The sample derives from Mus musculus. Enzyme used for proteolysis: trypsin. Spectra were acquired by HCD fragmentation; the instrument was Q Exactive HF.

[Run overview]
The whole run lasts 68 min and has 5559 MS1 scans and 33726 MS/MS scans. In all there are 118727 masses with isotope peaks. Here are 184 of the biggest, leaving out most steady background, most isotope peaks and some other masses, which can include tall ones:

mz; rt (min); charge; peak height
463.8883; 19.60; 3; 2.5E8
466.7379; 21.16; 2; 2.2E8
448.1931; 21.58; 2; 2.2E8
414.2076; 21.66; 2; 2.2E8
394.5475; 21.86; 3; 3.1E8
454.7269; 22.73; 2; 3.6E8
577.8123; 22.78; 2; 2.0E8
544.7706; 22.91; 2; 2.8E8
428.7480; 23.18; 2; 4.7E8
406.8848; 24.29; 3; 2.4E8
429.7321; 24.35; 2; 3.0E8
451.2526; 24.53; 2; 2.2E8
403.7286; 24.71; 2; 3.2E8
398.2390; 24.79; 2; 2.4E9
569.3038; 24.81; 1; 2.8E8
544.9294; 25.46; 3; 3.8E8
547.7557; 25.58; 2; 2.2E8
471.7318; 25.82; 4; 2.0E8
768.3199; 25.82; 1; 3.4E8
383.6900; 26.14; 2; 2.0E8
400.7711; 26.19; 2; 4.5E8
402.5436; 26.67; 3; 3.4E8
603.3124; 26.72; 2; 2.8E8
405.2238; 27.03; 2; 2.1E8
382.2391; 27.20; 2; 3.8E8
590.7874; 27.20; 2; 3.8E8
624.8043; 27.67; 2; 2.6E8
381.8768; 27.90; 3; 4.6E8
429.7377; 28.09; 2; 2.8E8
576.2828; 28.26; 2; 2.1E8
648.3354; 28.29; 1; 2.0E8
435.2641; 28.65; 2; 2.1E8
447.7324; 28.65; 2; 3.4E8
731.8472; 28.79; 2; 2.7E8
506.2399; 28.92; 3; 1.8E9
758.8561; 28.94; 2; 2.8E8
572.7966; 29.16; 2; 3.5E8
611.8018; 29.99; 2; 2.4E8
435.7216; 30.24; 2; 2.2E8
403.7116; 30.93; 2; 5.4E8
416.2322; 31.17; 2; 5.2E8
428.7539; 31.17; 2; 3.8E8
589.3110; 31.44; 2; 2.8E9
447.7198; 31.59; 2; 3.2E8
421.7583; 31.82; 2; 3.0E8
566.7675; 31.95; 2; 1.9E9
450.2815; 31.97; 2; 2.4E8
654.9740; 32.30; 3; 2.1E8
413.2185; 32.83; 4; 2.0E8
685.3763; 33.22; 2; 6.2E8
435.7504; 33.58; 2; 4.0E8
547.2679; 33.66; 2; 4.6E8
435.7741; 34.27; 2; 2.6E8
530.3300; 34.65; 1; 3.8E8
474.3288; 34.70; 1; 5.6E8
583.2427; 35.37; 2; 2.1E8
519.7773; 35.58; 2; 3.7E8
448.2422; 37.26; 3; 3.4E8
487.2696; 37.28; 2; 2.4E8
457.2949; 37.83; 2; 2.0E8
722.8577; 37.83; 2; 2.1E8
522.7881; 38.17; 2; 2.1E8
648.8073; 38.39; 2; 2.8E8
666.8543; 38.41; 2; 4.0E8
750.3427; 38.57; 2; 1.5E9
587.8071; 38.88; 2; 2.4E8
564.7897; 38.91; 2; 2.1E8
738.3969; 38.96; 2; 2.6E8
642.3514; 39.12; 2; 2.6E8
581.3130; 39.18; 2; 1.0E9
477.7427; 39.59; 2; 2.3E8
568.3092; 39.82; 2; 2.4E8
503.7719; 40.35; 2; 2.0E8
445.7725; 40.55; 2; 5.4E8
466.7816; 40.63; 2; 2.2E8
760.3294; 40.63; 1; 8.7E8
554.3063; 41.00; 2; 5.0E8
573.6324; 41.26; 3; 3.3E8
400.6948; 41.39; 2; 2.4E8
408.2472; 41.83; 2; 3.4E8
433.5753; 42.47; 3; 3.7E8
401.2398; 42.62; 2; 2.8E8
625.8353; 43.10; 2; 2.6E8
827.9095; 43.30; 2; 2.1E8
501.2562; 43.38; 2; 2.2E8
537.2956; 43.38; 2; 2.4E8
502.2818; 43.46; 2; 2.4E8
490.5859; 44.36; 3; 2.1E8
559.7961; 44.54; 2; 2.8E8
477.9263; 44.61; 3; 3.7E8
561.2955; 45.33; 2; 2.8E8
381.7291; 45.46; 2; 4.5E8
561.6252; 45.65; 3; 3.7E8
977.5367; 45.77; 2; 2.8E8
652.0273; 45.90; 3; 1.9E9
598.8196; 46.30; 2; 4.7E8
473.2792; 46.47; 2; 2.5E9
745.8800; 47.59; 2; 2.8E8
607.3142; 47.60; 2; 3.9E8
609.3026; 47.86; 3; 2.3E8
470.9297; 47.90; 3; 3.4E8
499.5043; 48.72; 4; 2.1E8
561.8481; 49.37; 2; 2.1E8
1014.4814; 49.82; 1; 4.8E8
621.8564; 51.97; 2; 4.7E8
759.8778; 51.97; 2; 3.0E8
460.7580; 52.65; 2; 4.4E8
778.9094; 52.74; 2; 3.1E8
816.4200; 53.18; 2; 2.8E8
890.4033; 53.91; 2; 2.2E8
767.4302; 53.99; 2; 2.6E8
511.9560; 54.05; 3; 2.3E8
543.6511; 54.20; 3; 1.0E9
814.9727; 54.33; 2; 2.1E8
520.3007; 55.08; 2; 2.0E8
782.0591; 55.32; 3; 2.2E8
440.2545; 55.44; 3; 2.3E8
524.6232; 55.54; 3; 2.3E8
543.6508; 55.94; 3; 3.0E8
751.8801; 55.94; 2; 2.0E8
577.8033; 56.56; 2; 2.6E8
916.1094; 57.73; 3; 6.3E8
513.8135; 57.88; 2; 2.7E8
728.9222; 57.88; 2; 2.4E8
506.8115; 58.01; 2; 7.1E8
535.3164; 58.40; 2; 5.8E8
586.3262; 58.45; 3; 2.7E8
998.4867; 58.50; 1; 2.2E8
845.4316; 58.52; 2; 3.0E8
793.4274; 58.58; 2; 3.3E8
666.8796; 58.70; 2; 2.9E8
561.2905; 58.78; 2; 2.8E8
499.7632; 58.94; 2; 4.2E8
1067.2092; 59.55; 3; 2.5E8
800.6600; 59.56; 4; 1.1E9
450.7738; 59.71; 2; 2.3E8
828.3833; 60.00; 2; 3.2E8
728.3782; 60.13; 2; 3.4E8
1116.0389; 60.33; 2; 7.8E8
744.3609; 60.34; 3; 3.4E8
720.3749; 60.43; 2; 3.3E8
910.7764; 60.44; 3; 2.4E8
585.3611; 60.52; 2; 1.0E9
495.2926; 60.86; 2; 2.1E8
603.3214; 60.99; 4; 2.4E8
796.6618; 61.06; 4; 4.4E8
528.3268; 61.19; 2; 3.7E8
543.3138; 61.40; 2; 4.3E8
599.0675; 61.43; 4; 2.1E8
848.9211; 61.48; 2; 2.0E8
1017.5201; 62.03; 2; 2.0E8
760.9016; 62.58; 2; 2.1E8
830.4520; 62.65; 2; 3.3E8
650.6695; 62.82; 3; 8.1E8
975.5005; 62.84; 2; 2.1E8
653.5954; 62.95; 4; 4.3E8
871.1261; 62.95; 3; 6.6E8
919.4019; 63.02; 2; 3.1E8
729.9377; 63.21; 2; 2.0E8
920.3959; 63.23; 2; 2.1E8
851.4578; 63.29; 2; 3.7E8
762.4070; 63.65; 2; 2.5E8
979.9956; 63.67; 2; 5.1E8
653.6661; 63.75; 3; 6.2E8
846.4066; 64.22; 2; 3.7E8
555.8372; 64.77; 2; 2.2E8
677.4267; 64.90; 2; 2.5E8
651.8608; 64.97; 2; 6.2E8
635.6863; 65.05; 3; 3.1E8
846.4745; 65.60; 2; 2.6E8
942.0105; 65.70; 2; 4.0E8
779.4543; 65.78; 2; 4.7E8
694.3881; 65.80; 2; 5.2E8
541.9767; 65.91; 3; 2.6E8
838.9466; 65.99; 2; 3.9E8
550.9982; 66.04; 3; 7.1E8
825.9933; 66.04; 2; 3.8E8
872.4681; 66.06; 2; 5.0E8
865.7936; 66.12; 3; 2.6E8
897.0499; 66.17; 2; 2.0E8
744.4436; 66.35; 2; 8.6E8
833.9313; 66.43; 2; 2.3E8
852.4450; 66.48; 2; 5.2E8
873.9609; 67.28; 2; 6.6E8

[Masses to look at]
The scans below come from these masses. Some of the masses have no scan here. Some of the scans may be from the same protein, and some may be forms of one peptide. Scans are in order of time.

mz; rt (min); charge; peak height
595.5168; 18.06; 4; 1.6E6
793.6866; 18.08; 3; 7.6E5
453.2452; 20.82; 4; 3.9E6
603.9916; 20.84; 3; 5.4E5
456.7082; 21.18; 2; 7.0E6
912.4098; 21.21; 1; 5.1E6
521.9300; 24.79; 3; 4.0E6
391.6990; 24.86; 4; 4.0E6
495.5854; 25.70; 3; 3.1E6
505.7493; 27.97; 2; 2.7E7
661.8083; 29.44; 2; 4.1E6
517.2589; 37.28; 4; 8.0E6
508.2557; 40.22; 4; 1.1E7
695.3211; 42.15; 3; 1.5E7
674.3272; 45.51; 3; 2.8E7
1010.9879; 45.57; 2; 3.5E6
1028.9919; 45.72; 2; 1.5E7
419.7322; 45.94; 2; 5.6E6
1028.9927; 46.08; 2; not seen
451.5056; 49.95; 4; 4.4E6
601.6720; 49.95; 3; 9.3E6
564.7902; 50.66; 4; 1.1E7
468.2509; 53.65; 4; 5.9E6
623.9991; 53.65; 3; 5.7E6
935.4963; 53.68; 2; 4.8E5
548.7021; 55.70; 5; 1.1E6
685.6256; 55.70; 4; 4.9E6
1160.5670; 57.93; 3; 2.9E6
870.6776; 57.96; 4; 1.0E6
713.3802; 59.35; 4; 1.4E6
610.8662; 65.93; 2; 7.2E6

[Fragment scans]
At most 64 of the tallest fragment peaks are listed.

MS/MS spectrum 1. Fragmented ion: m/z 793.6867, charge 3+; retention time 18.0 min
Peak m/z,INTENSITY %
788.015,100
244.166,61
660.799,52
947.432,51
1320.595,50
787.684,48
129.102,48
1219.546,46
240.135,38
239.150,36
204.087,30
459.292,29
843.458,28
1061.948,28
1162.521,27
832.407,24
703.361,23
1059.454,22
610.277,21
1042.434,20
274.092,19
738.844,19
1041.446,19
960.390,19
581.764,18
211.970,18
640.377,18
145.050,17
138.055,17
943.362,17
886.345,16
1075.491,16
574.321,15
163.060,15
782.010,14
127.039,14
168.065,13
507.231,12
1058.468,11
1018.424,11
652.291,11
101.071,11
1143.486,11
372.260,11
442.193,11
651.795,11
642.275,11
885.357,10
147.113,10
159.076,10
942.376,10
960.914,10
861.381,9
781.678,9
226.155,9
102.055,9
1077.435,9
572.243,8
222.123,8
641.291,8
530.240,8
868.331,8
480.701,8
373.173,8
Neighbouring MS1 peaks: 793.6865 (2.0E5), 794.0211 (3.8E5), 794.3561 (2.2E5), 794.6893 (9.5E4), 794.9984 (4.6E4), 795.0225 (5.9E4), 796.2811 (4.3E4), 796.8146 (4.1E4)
Peptide candidates:
- QKSDAEEDGVTGSQDEEDSKPK (0.99)
Protein: Calnexin (Canx, P35564)
Peak labels:
147.113 y1
244.166 y2
372.260 y3
459.292 y4
574.321 y5
703.361 y6
832.407 y7
947.432 y8
1075.491 y9
1162.521 y10
581.764 y10 2+
1219.546 y11
610.277 y11 2+
1320.595 y12
660.799 y12 2+
738.844 y14 2+
960.914 y18 2+
1018.424 y19 2+
1061.948 y20 2+
960.390 b9
480.701 b9 2+
1059.454 b10
129.102 y1-H2O
226.155 y2-H2O
1058.468 y9-NH3
651.795 y12-H2O 2+
652.291 y12-NH3 2+
239.150 b2-H2O
240.135 b2-NH3
442.193 b4-NH3
641.291 b6-H2O
642.275 b6-NH3
885.357 b8-H2O
886.345 b8-NH3
942.376 b9-H2O
943.362 b9-NH3
1041.446 b10-H2O
1042.434 b10-NH3
1143.486 b11-NH3
572.243 b11-NH3 2+
101.071 a1
787.684 prec-H2O 3+
788.015 prec-NH3 3+
159.076 int. TG
373.173 int. DGVT
102.055 imm(E)

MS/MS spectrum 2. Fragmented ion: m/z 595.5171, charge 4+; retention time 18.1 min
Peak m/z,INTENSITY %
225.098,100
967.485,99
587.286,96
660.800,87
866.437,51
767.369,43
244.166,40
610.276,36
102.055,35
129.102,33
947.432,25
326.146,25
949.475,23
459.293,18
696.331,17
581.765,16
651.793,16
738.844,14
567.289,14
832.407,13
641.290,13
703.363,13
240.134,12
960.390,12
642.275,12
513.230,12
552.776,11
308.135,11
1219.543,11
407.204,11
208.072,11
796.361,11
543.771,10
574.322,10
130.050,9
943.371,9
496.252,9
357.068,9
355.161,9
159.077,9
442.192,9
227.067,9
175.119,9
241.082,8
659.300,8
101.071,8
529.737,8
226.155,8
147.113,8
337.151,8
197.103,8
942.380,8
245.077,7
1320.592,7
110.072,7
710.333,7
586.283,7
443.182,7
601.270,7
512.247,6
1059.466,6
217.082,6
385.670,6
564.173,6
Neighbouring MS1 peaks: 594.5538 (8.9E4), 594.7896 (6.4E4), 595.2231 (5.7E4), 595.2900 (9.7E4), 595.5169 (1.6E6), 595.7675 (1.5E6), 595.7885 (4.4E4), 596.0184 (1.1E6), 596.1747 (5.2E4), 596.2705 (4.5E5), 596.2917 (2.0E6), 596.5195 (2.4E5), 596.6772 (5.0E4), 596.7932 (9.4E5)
The same neutral mass as scan 1, in a different charge state and at about the same time. Recurring here: that scan's y7, y8, y10 2+, y11, y11 2+, y12, y12 2+ and y14 2+.
Peptide candidates:
- QKSDAEEDGVTGSQDEEDSKPK (0.99)
Protein: Calnexin (Canx, P35564)
Peak labels:
147.113 y1
244.166 y2
459.293 y4
574.322 y5
703.363 y6
832.407 y7
947.432 y8
581.765 y10 2+
1219.543 y11
610.276 y11 2+
1320.592 y12
660.800 y12 2+
710.333 y13 2+
738.844 y14 2+
796.361 y15 2+
659.300 b6
960.390 b9
1059.466 b10
129.102 y1-H2O
226.155 y2-H2O
529.737 y9-NH3 2+
601.270 y11-H2O 2+
651.793 y12-H2O 2+
240.134 b2-NH3
442.192 b4-NH3
512.247 b5-H2O
513.230 b5-NH3
641.290 b6-H2O
642.275 b6-NH3
385.670 b7-H2O 2+
443.182 b8-H2O 2+
942.380 b9-H2O
943.371 b9-NH3
101.071 a1
102.055 imm(E)
Further peaks fit a co-eluting peptide: SHTVAEASYAR (2+, m/z 596.29): y1 175.119, b2 225.098, b3 326.146, b5 496.252, y5 567.289, b7 696.331, y7 767.369, y8 866.437, y9 967.485

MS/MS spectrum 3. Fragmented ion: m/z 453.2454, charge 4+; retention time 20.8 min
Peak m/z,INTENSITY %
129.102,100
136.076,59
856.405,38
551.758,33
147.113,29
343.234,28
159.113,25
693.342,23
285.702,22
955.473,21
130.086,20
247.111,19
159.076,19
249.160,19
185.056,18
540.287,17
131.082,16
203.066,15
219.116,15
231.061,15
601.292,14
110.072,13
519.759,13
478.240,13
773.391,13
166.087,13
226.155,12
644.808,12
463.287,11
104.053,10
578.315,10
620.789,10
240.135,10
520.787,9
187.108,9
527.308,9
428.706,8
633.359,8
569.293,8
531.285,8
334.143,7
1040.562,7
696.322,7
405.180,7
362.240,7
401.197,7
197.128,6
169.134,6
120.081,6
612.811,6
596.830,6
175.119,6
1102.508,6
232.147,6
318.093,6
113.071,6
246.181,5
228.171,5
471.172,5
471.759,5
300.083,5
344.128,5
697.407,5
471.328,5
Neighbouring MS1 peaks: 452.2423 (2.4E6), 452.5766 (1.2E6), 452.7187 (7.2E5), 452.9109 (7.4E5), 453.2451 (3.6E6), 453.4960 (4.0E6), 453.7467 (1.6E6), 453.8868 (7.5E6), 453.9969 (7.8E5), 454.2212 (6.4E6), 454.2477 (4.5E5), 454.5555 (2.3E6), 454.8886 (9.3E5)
Peptide candidates:
- DDSVKPKPEEDVKPVK (0.99)
Protein: BRO1 domain-containing protein BROX (Brox, Q8K2Q7)
Peak labels:
147.113 y1
246.181 y2
343.234 y3
471.328 y4
285.702 y5 2+
1040.562 y9
520.787 y9 2+
633.359 y11 2+
697.407 y12 2+
527.308 y14 3+
231.061 b2
318.093 b3
620.789 b11 2+
129.102 y1-H2O
130.086 y1-NH3
228.171 y2-H2O
300.083 b3-H2O
203.066 a2
471.172 int. PEED
696.322 int. PKPEED
Further peaks fit a co-eluting peptide: ASVM[+15.9949]VYDDTSKK (3+, m/z 453.89): b2 159.076, y3 362.240, b4 405.180, y4 463.287, y5 578.315, y6 693.342, y7 856.405, y8 955.473, y9 1102.508

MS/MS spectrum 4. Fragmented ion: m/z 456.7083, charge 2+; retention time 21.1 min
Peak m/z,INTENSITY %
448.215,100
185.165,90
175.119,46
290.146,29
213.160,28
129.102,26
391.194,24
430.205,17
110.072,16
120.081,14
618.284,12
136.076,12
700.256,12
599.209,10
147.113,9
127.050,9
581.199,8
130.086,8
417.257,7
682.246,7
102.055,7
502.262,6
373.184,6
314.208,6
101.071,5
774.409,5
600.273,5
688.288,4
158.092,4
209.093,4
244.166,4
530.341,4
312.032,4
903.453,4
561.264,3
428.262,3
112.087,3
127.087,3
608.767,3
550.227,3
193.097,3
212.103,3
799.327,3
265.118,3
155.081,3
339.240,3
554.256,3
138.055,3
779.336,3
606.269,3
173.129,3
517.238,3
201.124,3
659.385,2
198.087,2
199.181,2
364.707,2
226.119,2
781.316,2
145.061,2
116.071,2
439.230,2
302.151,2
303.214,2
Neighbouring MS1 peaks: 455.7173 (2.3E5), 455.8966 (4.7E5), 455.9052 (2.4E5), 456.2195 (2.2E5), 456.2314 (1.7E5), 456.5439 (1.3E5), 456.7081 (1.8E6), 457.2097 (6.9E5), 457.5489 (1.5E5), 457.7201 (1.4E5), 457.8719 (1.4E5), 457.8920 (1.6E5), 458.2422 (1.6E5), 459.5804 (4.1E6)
Peptide candidates:
- IVTC[+47.9847]GTDR (0.90)
Protein: Actin-related protein 2/3 complex subunit 1B (Arpc1b, Q9WV32)
Peak labels:
175.119 y1
290.146 y2
391.194 y3
448.215 y4
599.209 y5
700.256 y6
799.327 y7
213.160 b2
314.208 b3
158.092 y1-NH3
373.184 y3-H2O
430.205 y4-H2O
581.199 y5-H2O
682.246 y6-H2O
781.316 y7-H2O
185.165 a2
173.129 int. VT-CO
201.124 int. VT
112.087 imm(R-NH3)

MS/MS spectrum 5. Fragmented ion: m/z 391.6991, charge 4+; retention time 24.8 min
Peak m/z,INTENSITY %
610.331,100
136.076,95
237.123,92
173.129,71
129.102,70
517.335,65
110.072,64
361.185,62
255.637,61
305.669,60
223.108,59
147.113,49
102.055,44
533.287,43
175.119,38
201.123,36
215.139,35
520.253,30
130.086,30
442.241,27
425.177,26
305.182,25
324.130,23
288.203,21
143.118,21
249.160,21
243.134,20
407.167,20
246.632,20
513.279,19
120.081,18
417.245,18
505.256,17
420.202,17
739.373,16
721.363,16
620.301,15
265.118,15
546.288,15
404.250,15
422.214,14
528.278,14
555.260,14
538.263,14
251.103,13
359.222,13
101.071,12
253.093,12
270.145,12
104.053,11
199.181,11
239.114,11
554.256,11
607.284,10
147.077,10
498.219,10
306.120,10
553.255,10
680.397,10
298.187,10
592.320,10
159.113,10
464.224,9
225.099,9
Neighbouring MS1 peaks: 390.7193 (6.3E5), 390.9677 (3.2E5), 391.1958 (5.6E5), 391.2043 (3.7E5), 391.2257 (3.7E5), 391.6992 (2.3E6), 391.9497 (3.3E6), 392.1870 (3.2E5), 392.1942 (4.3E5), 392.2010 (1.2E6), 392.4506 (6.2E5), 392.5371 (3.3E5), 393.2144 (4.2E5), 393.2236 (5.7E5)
Peptide candidates:
- ADHTLSSLEPAHSAK (0.99)
Protein: BRO1 domain-containing protein BROX (Brox, Q8K2Q7)
Peak labels:
147.113 y1
305.182 y3
442.241 y4
513.279 y5
610.331 y6
305.669 y6 2+
739.373 y7
324.130 b3
425.177 b4
538.263 b5
129.102 y1-H2O
130.086 y1-NH3
201.123 y2-NH3
592.320 y6-H2O
721.363 y7-H2O
361.185 y7-H2O 2+
505.256 y10-NH3 2+
306.120 b3-H2O
407.167 b4-H2O
520.253 b5-H2O
607.284 b6-H2O
464.224 int. PAHSA
102.055 imm(E)
110.072 imm(H)

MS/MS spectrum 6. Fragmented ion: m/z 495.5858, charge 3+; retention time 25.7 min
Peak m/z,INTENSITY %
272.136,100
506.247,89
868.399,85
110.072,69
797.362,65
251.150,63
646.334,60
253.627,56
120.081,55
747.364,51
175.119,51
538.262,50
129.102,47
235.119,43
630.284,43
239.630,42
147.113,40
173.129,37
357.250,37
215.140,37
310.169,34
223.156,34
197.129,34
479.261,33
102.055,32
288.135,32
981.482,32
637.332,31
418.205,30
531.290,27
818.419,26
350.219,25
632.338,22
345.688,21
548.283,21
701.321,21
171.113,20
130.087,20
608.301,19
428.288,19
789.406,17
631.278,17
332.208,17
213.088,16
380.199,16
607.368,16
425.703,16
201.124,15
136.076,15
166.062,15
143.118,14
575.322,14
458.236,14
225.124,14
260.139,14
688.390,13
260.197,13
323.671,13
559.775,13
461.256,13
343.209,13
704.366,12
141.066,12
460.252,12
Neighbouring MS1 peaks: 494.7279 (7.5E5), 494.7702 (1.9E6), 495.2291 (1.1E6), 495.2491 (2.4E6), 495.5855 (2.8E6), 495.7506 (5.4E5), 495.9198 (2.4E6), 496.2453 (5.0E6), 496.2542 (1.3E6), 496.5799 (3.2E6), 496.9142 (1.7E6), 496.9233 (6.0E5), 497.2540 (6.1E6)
Peptide candidates:
- HLVESTNEM[+15.9949]APLK (0.99)
Protein: UDP-glucose:glycoprotein glucosyltransferase 1 (Uggt1, Q6P5E4)
Peak labels:
147.113 y1
260.197 y2
357.250 y3
428.288 y4
575.322 y5
704.366 y6
251.150 b2
350.219 b3
479.261 b4
129.102 y1-H2O
130.087 y1-NH3
332.208 b3-H2O
461.256 b4-H2O
548.283 b5-H2O
223.156 a2
102.055 imm(E)
110.072 imm(H)
Further peaks fit a co-eluting peptide: RDPHLAC[+57.0215]VAYER (3+, m/z 496.25): y1 175.119, b2 272.136, b4 506.247, y4 538.262, y5 637.332, y6 797.362, y7 868.399, y8 981.482

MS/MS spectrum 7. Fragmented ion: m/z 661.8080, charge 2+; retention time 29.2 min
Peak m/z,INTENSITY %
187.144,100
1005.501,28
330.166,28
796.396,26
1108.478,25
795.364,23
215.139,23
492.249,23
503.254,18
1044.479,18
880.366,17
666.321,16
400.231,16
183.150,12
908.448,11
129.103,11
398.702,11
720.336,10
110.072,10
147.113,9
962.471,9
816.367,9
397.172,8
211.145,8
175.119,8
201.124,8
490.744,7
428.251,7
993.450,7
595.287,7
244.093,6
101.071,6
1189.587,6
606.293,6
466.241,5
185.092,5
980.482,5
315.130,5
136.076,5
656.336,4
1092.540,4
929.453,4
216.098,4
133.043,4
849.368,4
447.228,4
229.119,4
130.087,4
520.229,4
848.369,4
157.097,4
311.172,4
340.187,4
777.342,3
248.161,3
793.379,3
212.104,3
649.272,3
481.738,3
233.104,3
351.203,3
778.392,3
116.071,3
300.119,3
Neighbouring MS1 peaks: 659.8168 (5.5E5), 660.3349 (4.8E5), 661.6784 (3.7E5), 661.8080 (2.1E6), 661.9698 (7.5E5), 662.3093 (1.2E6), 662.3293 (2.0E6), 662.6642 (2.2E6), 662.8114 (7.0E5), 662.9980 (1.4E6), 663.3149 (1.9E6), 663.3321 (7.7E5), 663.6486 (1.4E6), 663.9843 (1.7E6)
Peptide candidates:
- TIDLC[+57.0215]NNPM[+15.9949]TK (0.99)
Protein: UDP-glucose:glycoprotein glucosyltransferase 1 (Uggt1, Q6P5E4)
Peak labels:
147.113 y1
248.161 y2
492.249 y4
606.293 y5
720.336 y6
880.366 y7
993.450 y8
1108.478 y9
215.139 b2
330.166 b3
129.103 y1-H2O
130.087 y1-NH3
428.251 y4-CH4SO
656.336 y6-CH4SO
816.367 y7-CH4SO
929.453 y8-CH4SO
1044.479 y9-CH4SO
187.144 a2
133.043 imm(C(cam))
Further peaks fit a co-eluting peptide: KRDPPSDPSPLEAEYQR (3+, m/z 662.33): y1 175.119, b3 400.231, y3 466.241, y4 595.287, y5 666.321, y6 795.364, b7 796.396, y7 908.448, b9 980.482, y8 1005.501, y9 1092.540, y10 1189.587

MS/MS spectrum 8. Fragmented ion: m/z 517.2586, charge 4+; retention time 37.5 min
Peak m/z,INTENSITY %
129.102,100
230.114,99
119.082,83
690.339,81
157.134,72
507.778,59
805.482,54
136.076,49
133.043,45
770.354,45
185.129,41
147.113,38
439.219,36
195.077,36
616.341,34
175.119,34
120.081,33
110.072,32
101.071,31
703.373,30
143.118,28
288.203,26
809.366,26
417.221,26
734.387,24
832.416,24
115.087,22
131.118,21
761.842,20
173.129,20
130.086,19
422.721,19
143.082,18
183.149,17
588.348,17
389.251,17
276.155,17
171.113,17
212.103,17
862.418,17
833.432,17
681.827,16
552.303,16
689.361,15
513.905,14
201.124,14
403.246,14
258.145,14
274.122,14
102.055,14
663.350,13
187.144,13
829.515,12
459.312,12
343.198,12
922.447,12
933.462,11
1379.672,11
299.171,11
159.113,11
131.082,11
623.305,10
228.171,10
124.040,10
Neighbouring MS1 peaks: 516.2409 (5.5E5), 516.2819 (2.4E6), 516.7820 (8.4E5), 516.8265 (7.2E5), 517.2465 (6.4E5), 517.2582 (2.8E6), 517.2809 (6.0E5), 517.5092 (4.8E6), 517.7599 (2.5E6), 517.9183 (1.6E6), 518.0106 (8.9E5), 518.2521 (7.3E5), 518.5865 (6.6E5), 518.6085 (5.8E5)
Peptide candidates:
- TQIAIC[+57.0215]PNNHEVHIYEK (0.99)
Protein: Actin-related protein 2/3 complex subunit 1B (Arpc1b, Q9WV32)
Peak labels:
147.113 y1
276.155 y2
439.219 y3
552.303 y4
689.361 y5
1379.672 y11
690.339 y11 2+
770.354 y12 2+
513.905 y12 3+
862.418 y14 2+
230.114 b2
343.198 b3
129.102 y1-H2O
130.086 y1-NH3
258.145 y2-H2O
681.827 y11-NH3 2+
761.842 y12-NH3 2+
212.103 b2-H2O
101.071 imm(Q)
102.055 imm(E)
110.072 imm(H)
133.043 imm(C(cam))
136.076 imm(Y)

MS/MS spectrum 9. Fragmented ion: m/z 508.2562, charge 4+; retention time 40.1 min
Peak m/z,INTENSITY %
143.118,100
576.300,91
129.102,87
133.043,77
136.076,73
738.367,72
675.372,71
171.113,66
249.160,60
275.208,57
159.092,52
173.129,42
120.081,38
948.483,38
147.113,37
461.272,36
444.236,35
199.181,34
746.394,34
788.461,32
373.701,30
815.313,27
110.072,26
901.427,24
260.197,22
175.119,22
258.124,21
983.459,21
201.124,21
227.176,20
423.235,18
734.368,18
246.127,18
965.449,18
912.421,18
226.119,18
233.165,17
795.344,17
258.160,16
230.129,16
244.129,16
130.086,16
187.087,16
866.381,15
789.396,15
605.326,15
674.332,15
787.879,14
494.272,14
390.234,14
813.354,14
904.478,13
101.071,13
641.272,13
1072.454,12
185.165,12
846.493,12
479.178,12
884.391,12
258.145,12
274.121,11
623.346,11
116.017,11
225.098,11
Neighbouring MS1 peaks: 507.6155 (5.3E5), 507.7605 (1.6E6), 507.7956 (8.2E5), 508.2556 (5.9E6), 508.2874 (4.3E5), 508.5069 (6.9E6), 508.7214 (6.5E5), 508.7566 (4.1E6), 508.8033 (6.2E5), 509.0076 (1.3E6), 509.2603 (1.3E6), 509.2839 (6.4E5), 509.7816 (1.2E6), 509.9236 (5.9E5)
Peptide candidates:
- VAWVSHDSTVC[+57.0215]LVDADKK (0.99)
Protein: Actin-related protein 2/3 complex subunit 1B (Arpc1b, Q9WV32)
Peak labels:
147.113 y1
275.208 y2
390.234 y3
461.272 y4
576.300 y5
675.372 y6
948.483 y8
787.879 y14 2+
171.113 b2
983.459 b9
129.102 y1-H2O
130.086 y1-NH3
965.449 b9-H2O
143.118 a2
110.072 imm(H)
133.043 imm(C(cam))
159.092 imm(W)

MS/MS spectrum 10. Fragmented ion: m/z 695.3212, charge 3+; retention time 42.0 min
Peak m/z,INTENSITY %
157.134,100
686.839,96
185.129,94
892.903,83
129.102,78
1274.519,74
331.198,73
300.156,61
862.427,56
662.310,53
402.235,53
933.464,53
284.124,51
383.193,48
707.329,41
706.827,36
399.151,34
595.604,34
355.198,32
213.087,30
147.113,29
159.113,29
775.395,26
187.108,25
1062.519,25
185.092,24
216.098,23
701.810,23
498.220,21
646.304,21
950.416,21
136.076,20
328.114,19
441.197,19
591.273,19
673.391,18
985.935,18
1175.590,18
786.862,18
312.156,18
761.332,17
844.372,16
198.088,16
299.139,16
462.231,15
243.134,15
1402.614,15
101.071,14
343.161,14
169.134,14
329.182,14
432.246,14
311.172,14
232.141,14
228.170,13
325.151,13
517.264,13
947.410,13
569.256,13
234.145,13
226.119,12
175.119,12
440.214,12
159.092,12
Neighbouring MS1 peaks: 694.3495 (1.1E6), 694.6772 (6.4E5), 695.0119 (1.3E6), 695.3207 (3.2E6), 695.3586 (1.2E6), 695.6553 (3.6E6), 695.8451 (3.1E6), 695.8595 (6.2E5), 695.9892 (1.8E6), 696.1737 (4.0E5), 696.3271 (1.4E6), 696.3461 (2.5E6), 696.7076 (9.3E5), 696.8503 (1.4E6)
Peptide candidates:
- IADPDAVKPDDWDEDAPSK (0.99)
Protein: Calnexin (Canx, P35564)
Peak labels:
147.113 y1
234.145 y2
331.198 y3
402.235 y4
517.264 y5
646.304 y6
761.332 y7
947.410 y8
1274.519 y11
1402.614 y12
701.810 y12 2+
786.862 y14 2+
844.372 y15 2+
892.903 y16 2+
595.604 y16 3+
950.416 y17 2+
985.935 y18 2+
185.129 b2
300.156 b3
662.310 b12 2+
129.102 y1-H2O
157.134 a2
185.092 int. PS
213.087 int. DP
228.170 int. VK
284.124 int. ADP
328.114 int. DPD
383.193 int. PDAV
399.151 int. ADPD
159.092 imm(W)
Further peaks fit a co-eluting peptide: QSLEASLAETEGR (2+, m/z 695.84): y1 175.119, b2 216.098, y2 232.141, b3 329.182, y4 462.231, y5 591.273, y7 775.395, y8 862.427, y9 933.464, y11 1175.590

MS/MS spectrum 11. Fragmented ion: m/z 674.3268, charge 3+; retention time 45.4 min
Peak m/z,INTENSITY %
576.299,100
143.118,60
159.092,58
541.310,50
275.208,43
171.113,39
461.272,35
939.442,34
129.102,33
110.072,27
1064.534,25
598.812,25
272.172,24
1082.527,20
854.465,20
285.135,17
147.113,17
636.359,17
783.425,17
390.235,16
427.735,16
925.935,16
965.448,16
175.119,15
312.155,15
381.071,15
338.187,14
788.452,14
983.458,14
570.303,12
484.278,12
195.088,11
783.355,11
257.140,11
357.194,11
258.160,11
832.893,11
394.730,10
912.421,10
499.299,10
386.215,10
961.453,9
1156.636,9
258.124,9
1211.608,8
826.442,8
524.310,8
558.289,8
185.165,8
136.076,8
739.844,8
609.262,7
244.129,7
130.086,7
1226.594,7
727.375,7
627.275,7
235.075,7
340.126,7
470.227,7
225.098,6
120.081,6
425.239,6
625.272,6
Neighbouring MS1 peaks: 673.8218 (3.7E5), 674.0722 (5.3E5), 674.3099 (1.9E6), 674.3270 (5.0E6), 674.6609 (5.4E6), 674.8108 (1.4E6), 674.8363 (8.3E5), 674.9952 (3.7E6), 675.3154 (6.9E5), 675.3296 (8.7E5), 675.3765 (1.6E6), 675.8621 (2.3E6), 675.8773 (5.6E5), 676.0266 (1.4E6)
Against scan 9, this peptide measures about 9.04 Da lighter. The peaks in common include scan 9's b2, b9, y1, y2, y3, y4 and y5. Moved by the same mass, divided by the ion's charge: that scan's y8 to 939.442, y14 2+ to 783.355.
Peptide candidates:
- VAWVSHDSTVC[+47.9847]LVDADKK (0.90)
Protein: Actin-related protein 2/3 complex subunit 1B (Arpc1b, Q9WV32)
Peak labels:
147.113 y1
275.208 y2
390.235 y3
461.272 y4
576.299 y5
338.187 y6 2+
788.452 y7
394.730 y7 2+
939.442 y8
470.227 y8 2+
1226.594 y11
739.844 y13 2+
783.355 y14 2+
832.893 y15 2+
925.935 y16 2+
961.453 y17 2+
171.113 b2
357.194 b3
983.458 b9
1082.527 b10
129.102 y1-H2O
130.086 y1-NH3
558.289 y5-H2O
386.215 y7-NH3 2+
965.448 b9-H2O
143.118 a2
225.098 int. SH
244.129 int. DK
258.124 int. AW
340.126 int. SHD
110.072 imm(H)
159.092 imm(W)

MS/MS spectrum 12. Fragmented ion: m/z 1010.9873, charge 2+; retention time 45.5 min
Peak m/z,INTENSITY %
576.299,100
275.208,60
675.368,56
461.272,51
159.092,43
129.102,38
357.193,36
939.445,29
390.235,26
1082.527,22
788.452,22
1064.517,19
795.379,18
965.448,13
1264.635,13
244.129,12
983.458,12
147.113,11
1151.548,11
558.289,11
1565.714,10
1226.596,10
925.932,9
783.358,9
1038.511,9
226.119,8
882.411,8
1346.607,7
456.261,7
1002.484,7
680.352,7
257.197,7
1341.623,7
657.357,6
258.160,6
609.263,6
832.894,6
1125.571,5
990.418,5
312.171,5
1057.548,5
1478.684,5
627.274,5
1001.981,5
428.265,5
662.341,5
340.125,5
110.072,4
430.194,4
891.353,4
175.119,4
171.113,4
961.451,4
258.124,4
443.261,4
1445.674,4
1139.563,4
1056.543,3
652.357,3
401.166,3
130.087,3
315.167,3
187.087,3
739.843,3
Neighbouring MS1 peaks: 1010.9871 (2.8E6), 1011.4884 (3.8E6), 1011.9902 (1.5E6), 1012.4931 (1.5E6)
The same neutral mass as scan 11, in a different charge state and at about the same time. The peaks in common include that scan's y7, y8, y11, y13 2+, y14 2+, y15 2+, y16 2+ and y17 2+.
Peptide candidates:
- VAWVSHDSTVC[+47.9847]LVDADKK (0.90)
Protein: Actin-related protein 2/3 complex subunit 1B (Arpc1b, Q9WV32)
Peak labels:
147.113 y1
275.208 y2
390.235 y3
461.272 y4
576.299 y5
675.368 y6
788.452 y7
939.445 y8
1038.511 y9
1139.563 y10
1226.596 y11
1341.623 y12
1478.684 y13
739.843 y13 2+
1565.714 y14
783.358 y14 2+
832.894 y15 2+
925.932 y16 2+
961.451 y17 2+
171.113 b2
357.193 b3
456.261 b4
680.352 b6
795.379 b7
882.411 b8
983.458 b9
1082.527 b10
1346.607 b12
1445.674 b13
129.102 y1-H2O
130.087 y1-NH3
257.197 y2-H2O
443.261 y4-H2O
558.289 y5-H2O
657.357 y6-H2O
662.341 b6-H2O
965.448 b9-H2O
1064.517 b10-H2O
428.265 a4
652.357 a6
1001.981 prec-H2O 2+
244.129 int. DK
258.124 int. AW
315.167 int. ADK
340.125 int. SHD
401.166 int. VDAD
430.194 int. DADK
110.072 imm(H)
159.092 imm(W)
1002.484 prec-H2O 2+ 13C

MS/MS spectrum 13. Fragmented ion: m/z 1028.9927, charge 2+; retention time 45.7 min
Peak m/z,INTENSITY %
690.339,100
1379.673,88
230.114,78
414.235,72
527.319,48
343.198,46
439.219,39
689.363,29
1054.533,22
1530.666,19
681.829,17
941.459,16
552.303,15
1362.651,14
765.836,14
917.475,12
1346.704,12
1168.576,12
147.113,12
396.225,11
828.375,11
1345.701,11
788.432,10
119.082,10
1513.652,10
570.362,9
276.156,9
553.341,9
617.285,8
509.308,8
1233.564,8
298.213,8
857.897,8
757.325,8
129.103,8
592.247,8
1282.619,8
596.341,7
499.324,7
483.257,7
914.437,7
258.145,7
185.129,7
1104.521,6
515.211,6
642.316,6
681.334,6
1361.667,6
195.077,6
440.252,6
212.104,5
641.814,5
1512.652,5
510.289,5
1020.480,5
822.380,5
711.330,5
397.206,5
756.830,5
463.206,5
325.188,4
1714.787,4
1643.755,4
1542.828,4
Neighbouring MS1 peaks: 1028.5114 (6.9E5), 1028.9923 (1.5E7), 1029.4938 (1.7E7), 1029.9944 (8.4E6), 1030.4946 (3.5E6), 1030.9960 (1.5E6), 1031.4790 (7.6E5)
Compared with scan 8, the neutral mass is about 9.03 Da lighter. Recurring here: scan 8's b3, y1, y2, y3, y4, y5, y11 and y11 2+. Moved by the same mass, divided by the ion's charge: scan 8's y12 2+ to 765.836, y14 2+ to 857.897.
Peptide candidates:
- TQIAIC[+47.9847]PNNHEVHIYEK (0.90)
Protein: Actin-related protein 2/3 complex subunit 1B (Arpc1b, Q9WV32)
Peak labels:
147.113 y1
276.156 y2
439.219 y3
552.303 y4
689.363 y5
788.432 y6
917.475 y7
1054.533 y8
1168.576 y9
1282.619 y10
641.814 y10 2+
1379.673 y11
690.339 y11 2+
1530.666 y12
765.836 y12 2+
1643.755 y13
822.380 y13 2+
1714.787 y14
857.897 y14 2+
914.437 y15 2+
230.114 b2
343.198 b3
414.235 b4
527.319 b5
129.103 y1-H2O
258.145 y2-H2O
1361.667 y11-H2O
1362.651 y11-NH3
681.334 y11-H2O 2+
681.829 y11-NH3 2+
1512.652 y12-H2O
1513.652 y12-NH3
756.830 y12-H2O 2+
757.325 y12-NH3 2+
212.104 b2-H2O
325.188 b3-H2O
396.225 b4-H2O
397.206 b4-NH3
509.308 b5-H2O
510.289 b5-NH3
499.324 a5
1020.480 prec-NH3 2+
185.129 int. IA
298.213 int. IAI
463.206 int. PNNH
592.247 int. PNNHE
642.316 y10 2+ 13C

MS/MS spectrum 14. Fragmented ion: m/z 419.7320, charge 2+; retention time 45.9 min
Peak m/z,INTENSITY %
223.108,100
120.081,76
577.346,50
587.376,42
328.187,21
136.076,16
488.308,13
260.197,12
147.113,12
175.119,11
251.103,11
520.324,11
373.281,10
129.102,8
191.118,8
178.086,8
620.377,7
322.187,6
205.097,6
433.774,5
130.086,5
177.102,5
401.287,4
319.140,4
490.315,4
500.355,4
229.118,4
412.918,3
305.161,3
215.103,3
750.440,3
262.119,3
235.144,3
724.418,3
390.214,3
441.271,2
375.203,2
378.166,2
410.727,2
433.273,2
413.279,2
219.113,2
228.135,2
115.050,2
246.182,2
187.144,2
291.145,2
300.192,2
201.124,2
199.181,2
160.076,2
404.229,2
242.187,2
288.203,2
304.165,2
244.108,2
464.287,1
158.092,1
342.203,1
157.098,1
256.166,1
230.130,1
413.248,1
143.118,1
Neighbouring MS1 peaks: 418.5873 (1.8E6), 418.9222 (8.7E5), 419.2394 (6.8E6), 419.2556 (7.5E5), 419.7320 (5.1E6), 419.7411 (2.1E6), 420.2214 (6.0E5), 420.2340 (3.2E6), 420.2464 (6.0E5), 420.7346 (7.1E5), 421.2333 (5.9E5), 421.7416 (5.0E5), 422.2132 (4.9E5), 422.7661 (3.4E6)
Peptide candidates:
- GGFGVVFR (0.99)
Protein: Receptor-interacting serine/threonine-protein kinase 3 (Ripk3, Q9QZL0)
Peak labels:
175.119 y1
322.187 y2
520.324 y4
577.346 y5
724.418 y6
115.050 b2
262.119 b3
319.140 b4
158.092 y1-NH3
305.161 y2-NH3
404.229 y3-NH3
244.108 b3-H2O
291.145 a4
410.727 prec-H2O 2+
256.166 int. GVV
304.165 int. FGV
120.081 imm(F)
Further peaks fit a co-eluting peptide: SYVDLLK (2+, m/z 419.24): y1 147.113, b2 251.103, y2 260.197, y3 373.281, y4 488.308, y5 587.376, y6 750.440

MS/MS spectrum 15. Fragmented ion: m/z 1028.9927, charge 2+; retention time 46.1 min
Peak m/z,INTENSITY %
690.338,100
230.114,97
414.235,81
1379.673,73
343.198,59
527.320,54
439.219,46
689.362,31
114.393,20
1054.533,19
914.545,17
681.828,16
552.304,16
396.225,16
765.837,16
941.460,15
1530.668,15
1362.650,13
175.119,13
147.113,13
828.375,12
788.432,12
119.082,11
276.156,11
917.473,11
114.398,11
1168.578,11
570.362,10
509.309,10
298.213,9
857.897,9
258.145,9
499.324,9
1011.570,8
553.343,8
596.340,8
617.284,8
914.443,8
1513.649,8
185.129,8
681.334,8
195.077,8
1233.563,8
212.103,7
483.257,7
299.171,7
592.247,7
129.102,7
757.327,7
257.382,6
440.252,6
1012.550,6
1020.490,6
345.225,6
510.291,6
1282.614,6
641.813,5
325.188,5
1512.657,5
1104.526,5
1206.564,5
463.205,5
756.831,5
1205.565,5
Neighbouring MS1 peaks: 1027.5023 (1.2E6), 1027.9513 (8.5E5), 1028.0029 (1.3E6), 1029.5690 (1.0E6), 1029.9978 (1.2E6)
Same precursor as scan 13 and at about the same time. The peaks in common include scan 13's y10, y10 2+, y11, y11 2+, y12, y12 2+, y14 2+ and y15 2+.
Peptide candidates:
- TQIAIC[+47.9847]PNNHEVHIYEK (0.90)
Protein: Actin-related protein 2/3 complex subunit 1B (Arpc1b, Q9WV32)
Peak labels:
147.113 y1
276.156 y2
439.219 y3
552.304 y4
689.362 y5
788.432 y6
917.473 y7
1054.533 y8
1168.578 y9
1282.614 y10
641.813 y10 2+
1379.673 y11
690.338 y11 2+
1530.668 y12
765.837 y12 2+
857.897 y14 2+
914.443 y15 2+
230.114 b2
343.198 b3
414.235 b4
527.320 b5
129.102 y1-H2O
258.145 y2-H2O
1362.650 y11-NH3
681.334 y11-H2O 2+
681.828 y11-NH3 2+
1512.657 y12-H2O
1513.649 y12-NH3
756.831 y12-H2O 2+
757.327 y12-NH3 2+
212.103 b2-H2O
325.188 b3-H2O
396.225 b4-H2O
509.309 b5-H2O
510.291 b5-NH3
499.324 a5
185.129 int. IA
298.213 int. IAI
463.205 int. PNNH
592.247 int. PNNHE

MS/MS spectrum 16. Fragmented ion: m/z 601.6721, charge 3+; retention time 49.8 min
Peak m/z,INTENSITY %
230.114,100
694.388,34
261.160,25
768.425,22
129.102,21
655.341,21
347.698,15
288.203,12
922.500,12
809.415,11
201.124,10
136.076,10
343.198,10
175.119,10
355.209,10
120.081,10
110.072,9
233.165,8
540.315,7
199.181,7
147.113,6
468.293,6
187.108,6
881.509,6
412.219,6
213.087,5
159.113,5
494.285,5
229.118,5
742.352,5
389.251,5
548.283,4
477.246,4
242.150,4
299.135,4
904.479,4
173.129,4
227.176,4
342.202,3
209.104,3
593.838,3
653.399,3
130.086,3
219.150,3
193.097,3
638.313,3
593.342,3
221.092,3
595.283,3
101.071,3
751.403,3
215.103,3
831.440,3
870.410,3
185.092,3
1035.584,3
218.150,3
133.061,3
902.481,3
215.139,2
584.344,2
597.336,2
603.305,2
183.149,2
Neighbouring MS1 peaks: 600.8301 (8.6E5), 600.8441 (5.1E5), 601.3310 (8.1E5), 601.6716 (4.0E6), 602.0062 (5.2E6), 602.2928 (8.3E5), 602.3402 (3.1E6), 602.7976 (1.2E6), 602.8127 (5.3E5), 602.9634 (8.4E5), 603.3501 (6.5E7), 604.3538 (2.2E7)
Peptide candidates:
- DLKPSNILLDPELHAK (0.99)
Protein: Receptor-interacting serine/threonine-protein kinase 3 (Ripk3, Q9QZL0)
Peak labels:
147.113 y1
218.150 y2
355.209 y3
468.293 y4
597.336 y5
694.388 y6
347.698 y6 2+
809.415 y7
922.500 y8
1035.584 y9
229.118 b2
655.341 b6
768.425 b7
881.509 b8
129.102 y1-H2O
130.086 y1-NH3
638.313 b6-NH3
751.403 b7-NH3
201.124 a2
299.135 int. PSN
342.202 int. LLD
412.219 int. PSNI
477.246 int. PELH
548.283 int. PELHA
110.072 imm(H)

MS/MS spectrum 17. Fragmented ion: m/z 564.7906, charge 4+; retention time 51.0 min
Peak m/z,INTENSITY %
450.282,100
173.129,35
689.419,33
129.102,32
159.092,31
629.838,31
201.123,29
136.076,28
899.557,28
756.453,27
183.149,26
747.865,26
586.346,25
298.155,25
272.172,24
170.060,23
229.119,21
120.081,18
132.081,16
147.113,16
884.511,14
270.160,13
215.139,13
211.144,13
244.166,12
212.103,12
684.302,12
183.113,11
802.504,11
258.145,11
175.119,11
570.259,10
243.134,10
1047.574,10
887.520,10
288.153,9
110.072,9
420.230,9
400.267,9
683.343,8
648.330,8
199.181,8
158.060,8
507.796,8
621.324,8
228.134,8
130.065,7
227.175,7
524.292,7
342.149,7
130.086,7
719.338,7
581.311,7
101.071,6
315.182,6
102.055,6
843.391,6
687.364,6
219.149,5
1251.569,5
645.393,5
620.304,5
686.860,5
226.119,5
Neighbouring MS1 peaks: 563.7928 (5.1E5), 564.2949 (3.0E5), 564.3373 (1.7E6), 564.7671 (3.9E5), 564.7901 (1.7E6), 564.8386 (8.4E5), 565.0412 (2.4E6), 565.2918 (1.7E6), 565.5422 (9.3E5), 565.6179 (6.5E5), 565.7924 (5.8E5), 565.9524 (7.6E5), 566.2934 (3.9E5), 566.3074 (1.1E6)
Peptide candidates:
- WKPPM[+15.9949]IDNPNYQGIWKPR (0.99)
Protein: Calnexin (Canx, P35564)
Peak labels:
175.119 y1
272.172 y2
400.267 y3
586.346 y4
756.453 y6
884.511 y7
1047.574 y8
524.292 y8 2+
581.311 y9 2+
629.838 y10 2+
420.230 y10 3+
686.860 y11 2+
315.182 b2
621.324 y10-NH3 2+
298.155 b2-NH3
342.149 int. PPM[+15.9949]
570.259 int. PPM[+15.9949]ID
684.302 int. PPM[+15.9949]IDN
101.071 imm(Q)
136.076 imm(Y)
159.092 imm(W)
687.364 y11 2+ 13C

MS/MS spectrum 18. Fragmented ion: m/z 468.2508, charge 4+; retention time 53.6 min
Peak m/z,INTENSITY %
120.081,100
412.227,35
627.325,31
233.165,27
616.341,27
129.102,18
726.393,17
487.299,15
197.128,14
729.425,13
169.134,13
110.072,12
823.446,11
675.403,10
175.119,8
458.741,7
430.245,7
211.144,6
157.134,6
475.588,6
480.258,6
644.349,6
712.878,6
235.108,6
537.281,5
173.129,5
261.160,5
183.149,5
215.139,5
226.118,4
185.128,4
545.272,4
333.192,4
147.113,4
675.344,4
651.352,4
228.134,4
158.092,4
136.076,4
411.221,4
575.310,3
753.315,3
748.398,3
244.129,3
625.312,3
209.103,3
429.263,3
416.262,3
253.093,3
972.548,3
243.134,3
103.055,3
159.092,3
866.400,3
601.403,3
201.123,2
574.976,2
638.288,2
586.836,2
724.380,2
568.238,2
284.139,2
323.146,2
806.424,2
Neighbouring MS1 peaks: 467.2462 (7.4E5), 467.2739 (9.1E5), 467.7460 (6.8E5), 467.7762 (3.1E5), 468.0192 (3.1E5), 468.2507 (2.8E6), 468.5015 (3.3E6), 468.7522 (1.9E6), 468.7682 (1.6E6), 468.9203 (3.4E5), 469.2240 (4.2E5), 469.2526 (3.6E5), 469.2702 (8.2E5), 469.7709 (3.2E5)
Peptide candidates:
- FLNAHDSIDKLEAQLR (0.99)
Protein: Telomerase protein component 1 (Tep1, P97499)
Peak labels:
175.119 y1
416.262 y3
487.299 y4
616.341 y5
729.425 y6
429.263 y7 2+
972.548 y8
586.836 y10 2+
644.349 y11 2+
712.878 y12 2+
475.588 y12 3+
748.398 y13 2+
537.281 y14 3+
574.976 y15 3+
261.160 b2
158.092 y1-NH3
233.165 a2
173.129 int. SI-CO
201.123 int. SI
209.103 int. AH
215.139 int. LE-CO
228.134 int. LN
243.134 int. LE
244.129 int. DK
253.093 int. HD
323.146 int. NAH
110.072 imm(H)
120.081 imm(F)
575.310 y15 3+ 13C
Further peaks fit a co-eluting peptide: IPVFSAFR (2+, m/z 468.77): b2 211.144, y4 480.258, y5 627.325, y6 726.393, y7 823.446

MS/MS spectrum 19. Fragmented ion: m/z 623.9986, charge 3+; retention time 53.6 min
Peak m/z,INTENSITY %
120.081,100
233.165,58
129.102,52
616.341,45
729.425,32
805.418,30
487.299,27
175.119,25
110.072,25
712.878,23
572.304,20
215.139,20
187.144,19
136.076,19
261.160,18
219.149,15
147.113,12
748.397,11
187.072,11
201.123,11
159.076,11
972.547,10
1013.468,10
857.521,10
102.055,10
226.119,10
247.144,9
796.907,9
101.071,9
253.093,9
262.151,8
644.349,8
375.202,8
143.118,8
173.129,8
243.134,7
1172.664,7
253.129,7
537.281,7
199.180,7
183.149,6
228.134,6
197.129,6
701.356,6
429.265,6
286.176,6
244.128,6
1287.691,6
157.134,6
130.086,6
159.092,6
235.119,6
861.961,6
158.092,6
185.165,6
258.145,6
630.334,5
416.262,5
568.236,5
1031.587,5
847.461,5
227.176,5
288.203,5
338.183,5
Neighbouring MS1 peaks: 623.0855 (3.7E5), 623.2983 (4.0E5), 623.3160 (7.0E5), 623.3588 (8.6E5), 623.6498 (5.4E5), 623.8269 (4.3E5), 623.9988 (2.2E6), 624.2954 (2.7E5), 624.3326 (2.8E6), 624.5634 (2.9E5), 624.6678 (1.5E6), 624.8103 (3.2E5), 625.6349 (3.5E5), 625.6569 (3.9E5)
Same neutral mass as scan 18, in a different charge state and at about the same time. The peaks in common include scan 18's y5, y6, y7 2+, y8, y11 2+, y12 2+, y13 2+ and y14 3+.
Peptide candidates:
- FLNAHDSIDKLEAQLR (0.99)
Protein: Telomerase protein component 1 (Tep1, P97499)
Peak labels:
175.119 y1
288.203 y2
416.262 y3
487.299 y4
616.341 y5
729.425 y6
857.521 y7
429.265 y7 2+
972.547 y8
1172.664 y10
1287.691 y11
644.349 y11 2+
712.878 y12 2+
748.397 y13 2+
805.418 y14 2+
537.281 y14 3+
861.961 y15 2+
261.160 b2
375.202 b3
1013.468 b9
158.092 y1-NH3
796.907 y14-NH3 2+
233.165 a2
173.129 int. SI-CO
201.123 int. SI
215.139 int. LE-CO
228.134 int. LN
243.134 int. LE
244.128 int. DK
253.093 int. HD
101.071 imm(Q)
102.055 imm(E)
110.072 imm(H)
120.081 imm(F)

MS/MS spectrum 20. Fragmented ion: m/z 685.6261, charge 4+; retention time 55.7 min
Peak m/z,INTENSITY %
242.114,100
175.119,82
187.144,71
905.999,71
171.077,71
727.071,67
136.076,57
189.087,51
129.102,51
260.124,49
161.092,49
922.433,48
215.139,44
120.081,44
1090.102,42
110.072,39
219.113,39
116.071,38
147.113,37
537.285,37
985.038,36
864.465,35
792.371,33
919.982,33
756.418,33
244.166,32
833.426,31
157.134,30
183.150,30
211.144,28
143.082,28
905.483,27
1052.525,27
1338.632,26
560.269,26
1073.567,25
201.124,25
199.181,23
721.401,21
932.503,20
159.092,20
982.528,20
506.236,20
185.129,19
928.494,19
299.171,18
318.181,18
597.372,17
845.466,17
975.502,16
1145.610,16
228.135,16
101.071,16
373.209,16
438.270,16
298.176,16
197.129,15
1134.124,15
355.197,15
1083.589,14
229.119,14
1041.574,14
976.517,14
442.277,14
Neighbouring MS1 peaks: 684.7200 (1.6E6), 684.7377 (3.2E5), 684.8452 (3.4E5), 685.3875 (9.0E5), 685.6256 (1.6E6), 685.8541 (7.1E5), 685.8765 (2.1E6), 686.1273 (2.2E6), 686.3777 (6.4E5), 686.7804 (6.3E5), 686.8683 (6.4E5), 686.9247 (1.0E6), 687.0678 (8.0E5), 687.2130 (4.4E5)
Peptide candidates:
- STALTSPLLQGLHISHTAQADLHSLK (0.90)
Protein: Telomerase protein component 1 (Tep1, P97499)
Peak labels:
147.113 y1
597.372 y5
982.528 y9
1083.589 y10
864.465 y16 2+
928.494 y17 2+
985.038 y18 2+
1041.574 y19 2+
1090.102 y20 2+
727.071 y20 3+
189.087 b2
260.124 b3
373.209 b4
129.102 y1-H2O
919.982 y17-NH3 2+
976.517 y18-NH3 2+
171.077 b2-H2O
242.114 b3-H2O
355.197 b4-H2O
905.999 b18-H2O 2+
161.092 a2
298.176 int. SPL
299.171 int. LQG
101.071 imm(Q)
110.072 imm(H)

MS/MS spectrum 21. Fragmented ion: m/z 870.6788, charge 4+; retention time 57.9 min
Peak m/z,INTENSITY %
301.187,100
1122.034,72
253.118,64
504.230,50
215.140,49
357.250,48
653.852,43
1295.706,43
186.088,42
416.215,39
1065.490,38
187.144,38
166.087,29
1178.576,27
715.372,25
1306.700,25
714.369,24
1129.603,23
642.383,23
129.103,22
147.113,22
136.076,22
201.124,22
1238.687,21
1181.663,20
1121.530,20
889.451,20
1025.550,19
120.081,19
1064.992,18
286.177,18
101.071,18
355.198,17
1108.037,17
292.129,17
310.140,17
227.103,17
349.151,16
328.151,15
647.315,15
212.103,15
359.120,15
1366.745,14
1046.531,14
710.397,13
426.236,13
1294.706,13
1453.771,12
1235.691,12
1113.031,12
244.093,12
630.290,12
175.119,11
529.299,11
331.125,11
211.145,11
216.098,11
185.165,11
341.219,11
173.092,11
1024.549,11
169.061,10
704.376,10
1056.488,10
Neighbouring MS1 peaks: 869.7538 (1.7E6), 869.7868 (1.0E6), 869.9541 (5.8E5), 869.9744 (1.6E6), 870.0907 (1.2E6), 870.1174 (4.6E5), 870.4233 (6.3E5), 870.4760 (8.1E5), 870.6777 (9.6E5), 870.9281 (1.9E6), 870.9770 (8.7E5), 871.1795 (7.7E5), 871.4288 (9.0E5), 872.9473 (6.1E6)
Peptide candidates:
- GQYQGLSQDPNSLSNLDQDLPNNM[+15.9949]IHQVPIK (0.90)
Protein: UDP-glucose:glycoprotein glucosyltransferase 1 (Uggt1, Q6P5E4)
Peak labels:
147.113 y1
357.250 y3
1306.700 y11
653.852 y11 2+
710.397 y12 2+
889.451 y15 2+
1046.531 y18 2+
186.088 b2
349.151 b3
647.315 b6
129.103 y1-H2O
169.061 b2-NH3
630.290 b6-NH3
331.125 int. SQD
359.120 int. DQD
101.071 imm(Q)
136.076 imm(Y)
Further peaks fit a co-eluting peptide: TLASAGGPDNLVLLDPGK (2+, m/z 869.47): b2 215.140, b3 286.177, y3 301.187, y4 416.215, y5 529.299, y6 642.383, y13 1294.706

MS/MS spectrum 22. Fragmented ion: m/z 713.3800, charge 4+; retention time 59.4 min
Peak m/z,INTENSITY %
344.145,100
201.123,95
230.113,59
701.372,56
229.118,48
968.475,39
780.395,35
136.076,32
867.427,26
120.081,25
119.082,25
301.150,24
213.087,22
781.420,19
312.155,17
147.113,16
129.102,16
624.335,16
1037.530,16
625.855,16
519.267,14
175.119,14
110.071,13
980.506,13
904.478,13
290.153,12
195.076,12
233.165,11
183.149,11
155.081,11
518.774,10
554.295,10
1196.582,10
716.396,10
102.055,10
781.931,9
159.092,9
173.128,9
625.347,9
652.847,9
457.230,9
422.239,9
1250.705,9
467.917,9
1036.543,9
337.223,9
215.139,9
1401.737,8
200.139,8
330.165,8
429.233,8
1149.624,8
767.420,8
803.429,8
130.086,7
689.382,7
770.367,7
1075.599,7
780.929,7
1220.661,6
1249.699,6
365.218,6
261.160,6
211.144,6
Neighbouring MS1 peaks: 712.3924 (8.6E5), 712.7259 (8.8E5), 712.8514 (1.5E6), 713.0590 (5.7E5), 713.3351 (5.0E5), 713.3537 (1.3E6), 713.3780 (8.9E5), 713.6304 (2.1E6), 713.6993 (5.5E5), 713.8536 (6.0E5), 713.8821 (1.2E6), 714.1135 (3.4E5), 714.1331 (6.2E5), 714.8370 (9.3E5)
Peptide candidates:
- TQAPSLRPLEENIPGPLGPISQHGWR (0.90)
Protein: Telomerase protein component 1 (Tep1, P97499)
Peak labels:
175.119 y1
770.367 y6
980.506 y8
1037.530 y9
519.267 y9 2+
624.335 y11 2+
652.847 y12 2+
1401.737 y13
701.372 y13 2+
467.917 y13 3+
230.113 b2
301.150 b3
213.087 b2-NH3
365.218 int. IPGP
422.239 int. PGPLG
102.055 imm(E)
110.071 imm(H)
159.092 imm(W)

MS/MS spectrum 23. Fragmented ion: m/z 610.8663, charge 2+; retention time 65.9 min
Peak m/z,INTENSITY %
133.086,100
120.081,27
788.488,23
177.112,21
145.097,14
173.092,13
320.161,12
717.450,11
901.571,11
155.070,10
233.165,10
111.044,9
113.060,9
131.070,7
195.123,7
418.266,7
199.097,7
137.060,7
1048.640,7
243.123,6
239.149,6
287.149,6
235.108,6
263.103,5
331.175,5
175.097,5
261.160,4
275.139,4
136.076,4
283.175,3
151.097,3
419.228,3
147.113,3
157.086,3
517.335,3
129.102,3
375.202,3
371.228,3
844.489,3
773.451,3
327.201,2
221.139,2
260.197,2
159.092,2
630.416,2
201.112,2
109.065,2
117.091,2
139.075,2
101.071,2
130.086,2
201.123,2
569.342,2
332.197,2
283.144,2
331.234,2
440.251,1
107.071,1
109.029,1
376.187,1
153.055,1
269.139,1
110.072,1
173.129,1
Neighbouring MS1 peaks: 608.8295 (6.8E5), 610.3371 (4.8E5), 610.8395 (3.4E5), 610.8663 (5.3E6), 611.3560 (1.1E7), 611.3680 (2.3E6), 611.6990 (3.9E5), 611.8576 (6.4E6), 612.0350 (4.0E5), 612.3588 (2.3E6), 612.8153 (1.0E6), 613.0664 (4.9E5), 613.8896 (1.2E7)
Peptide candidates:
- TAFLASLVSALK (0.99)
Protein: Telomerase protein component 1 (Tep1, P97499)
Peak labels:
147.113 y1
260.197 y2
331.234 y3
418.266 y4
517.335 y5
630.416 y6
717.450 y7
788.488 y8
901.571 y9
1048.640 y10
173.092 b2
320.161 b3
129.102 y1-H2O
130.086 y1-NH3
145.097 a2
332.197 int. AFL
371.228 int. ASLV
419.228 int. FLAS
120.081 imm(F)

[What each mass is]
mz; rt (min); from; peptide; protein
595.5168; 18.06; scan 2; QKSDAEEDGVTGSQDEEDSKPK; Canx
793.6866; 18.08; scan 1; QKSDAEEDGVTGSQDEEDSKPK; Canx
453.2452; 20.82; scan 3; DDSVKPKPEEDVKPVK; Brox
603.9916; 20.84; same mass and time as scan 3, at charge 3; DDSVKPKPEEDVKPVK; Brox
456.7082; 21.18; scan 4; IVTC[+47.9847]GTDR; Arpc1b
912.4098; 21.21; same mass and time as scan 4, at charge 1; IVTC[+47.9847]GTDR; Arpc1b
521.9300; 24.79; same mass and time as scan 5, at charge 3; ADHTLSSLEPAHSAK; Brox
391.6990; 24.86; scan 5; ADHTLSSLEPAHSAK; Brox
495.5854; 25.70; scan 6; HLVESTNEM[+15.9949]APLK; Uggt1
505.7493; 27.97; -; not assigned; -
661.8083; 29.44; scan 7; TIDLC[+57.0215]NNPM[+15.9949]TK; Uggt1
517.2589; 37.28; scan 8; TQIAIC[+57.0215]PNNHEVHIYEK; Arpc1b
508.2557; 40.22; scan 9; VAWVSHDSTVC[+57.0215]LVDADKK; Arpc1b
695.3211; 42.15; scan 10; IADPDAVKPDDWDEDAPSK; Canx
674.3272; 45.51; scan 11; VAWVSHDSTVC[+47.9847]LVDADKK; Arpc1b
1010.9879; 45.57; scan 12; VAWVSHDSTVC[+47.9847]LVDADKK; Arpc1b
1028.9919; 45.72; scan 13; TQIAIC[+47.9847]PNNHEVHIYEK; Arpc1b
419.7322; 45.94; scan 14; GGFGVVFR; Ripk3
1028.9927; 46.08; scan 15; TQIAIC[+47.9847]PNNHEVHIYEK; Arpc1b
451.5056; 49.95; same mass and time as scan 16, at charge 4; DLKPSNILLDPELHAK; Ripk3
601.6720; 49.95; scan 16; DLKPSNILLDPELHAK; Ripk3
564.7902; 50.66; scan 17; WKPPM[+15.9949]IDNPNYQGIWKPR; Canx
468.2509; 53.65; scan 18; FLNAHDSIDKLEAQLR; Tep1
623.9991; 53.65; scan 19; FLNAHDSIDKLEAQLR; Tep1
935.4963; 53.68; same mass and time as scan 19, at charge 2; FLNAHDSIDKLEAQLR; Tep1
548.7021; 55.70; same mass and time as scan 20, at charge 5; STALTSPLLQGLHISHTAQADLHSLK; Tep1
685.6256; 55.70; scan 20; STALTSPLLQGLHISHTAQADLHSLK; Tep1
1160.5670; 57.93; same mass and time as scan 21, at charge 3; GQYQGLSQDPNSLSNLDQDLPNNM[+15.9949]IHQVPIK; Uggt1
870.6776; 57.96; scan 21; GQYQGLSQDPNSLSNLDQDLPNNM[+15.9949]IHQVPIK; Uggt1
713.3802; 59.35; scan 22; TQAPSLRPLEENIPGPLGPISQHGWR; Tep1
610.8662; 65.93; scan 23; TAFLASLVSALK; Tep1

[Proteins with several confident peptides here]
- Scans 1, 2, 10 and 17: 3 peptides of Calnexin (Canx, P35564). These scans cover residues 294-312, 384-401 and 551-572 of its 591 residues.
- Scans 3 and 5: 2 peptides of BRO1 domain-containing protein BROX (Brox, Q8K2Q7). These scans cover residues 223-237 and 381-396 of its 411 residues.
- Scans 4, 8, 9, 11, 12, 13 and 15: 3 peptides of Actin-related protein 2/3 complex subunit 1B (Arpc1b, Q9WV32). These scans cover residues 21-37, 67-74 and 217-234 of its 372 residues.
- Scans 6, 7 and 21: 3 peptides of UDP-glucose:glycoprotein glucosyltransferase 1 (Uggt1, Q6P5E4). These scans cover residues 307-319, 1436-1466 and 1489-1499 of its 1551 residues.
- Scans 14 and 16: 2 peptides of Receptor-interacting serine/threonine-protein kinase 3 (Ripk3, Q9QZL0). These scans cover residues 31-38 and 143-158 of its 486 residues.
- Scans 18, 19, 20, 22 and 23: 4 peptides of Telomerase protein component 1 (Tep1, P97499). These scans cover residues 120-145, 572-587, 881-906 and 1184-1195 of its 2629 residues.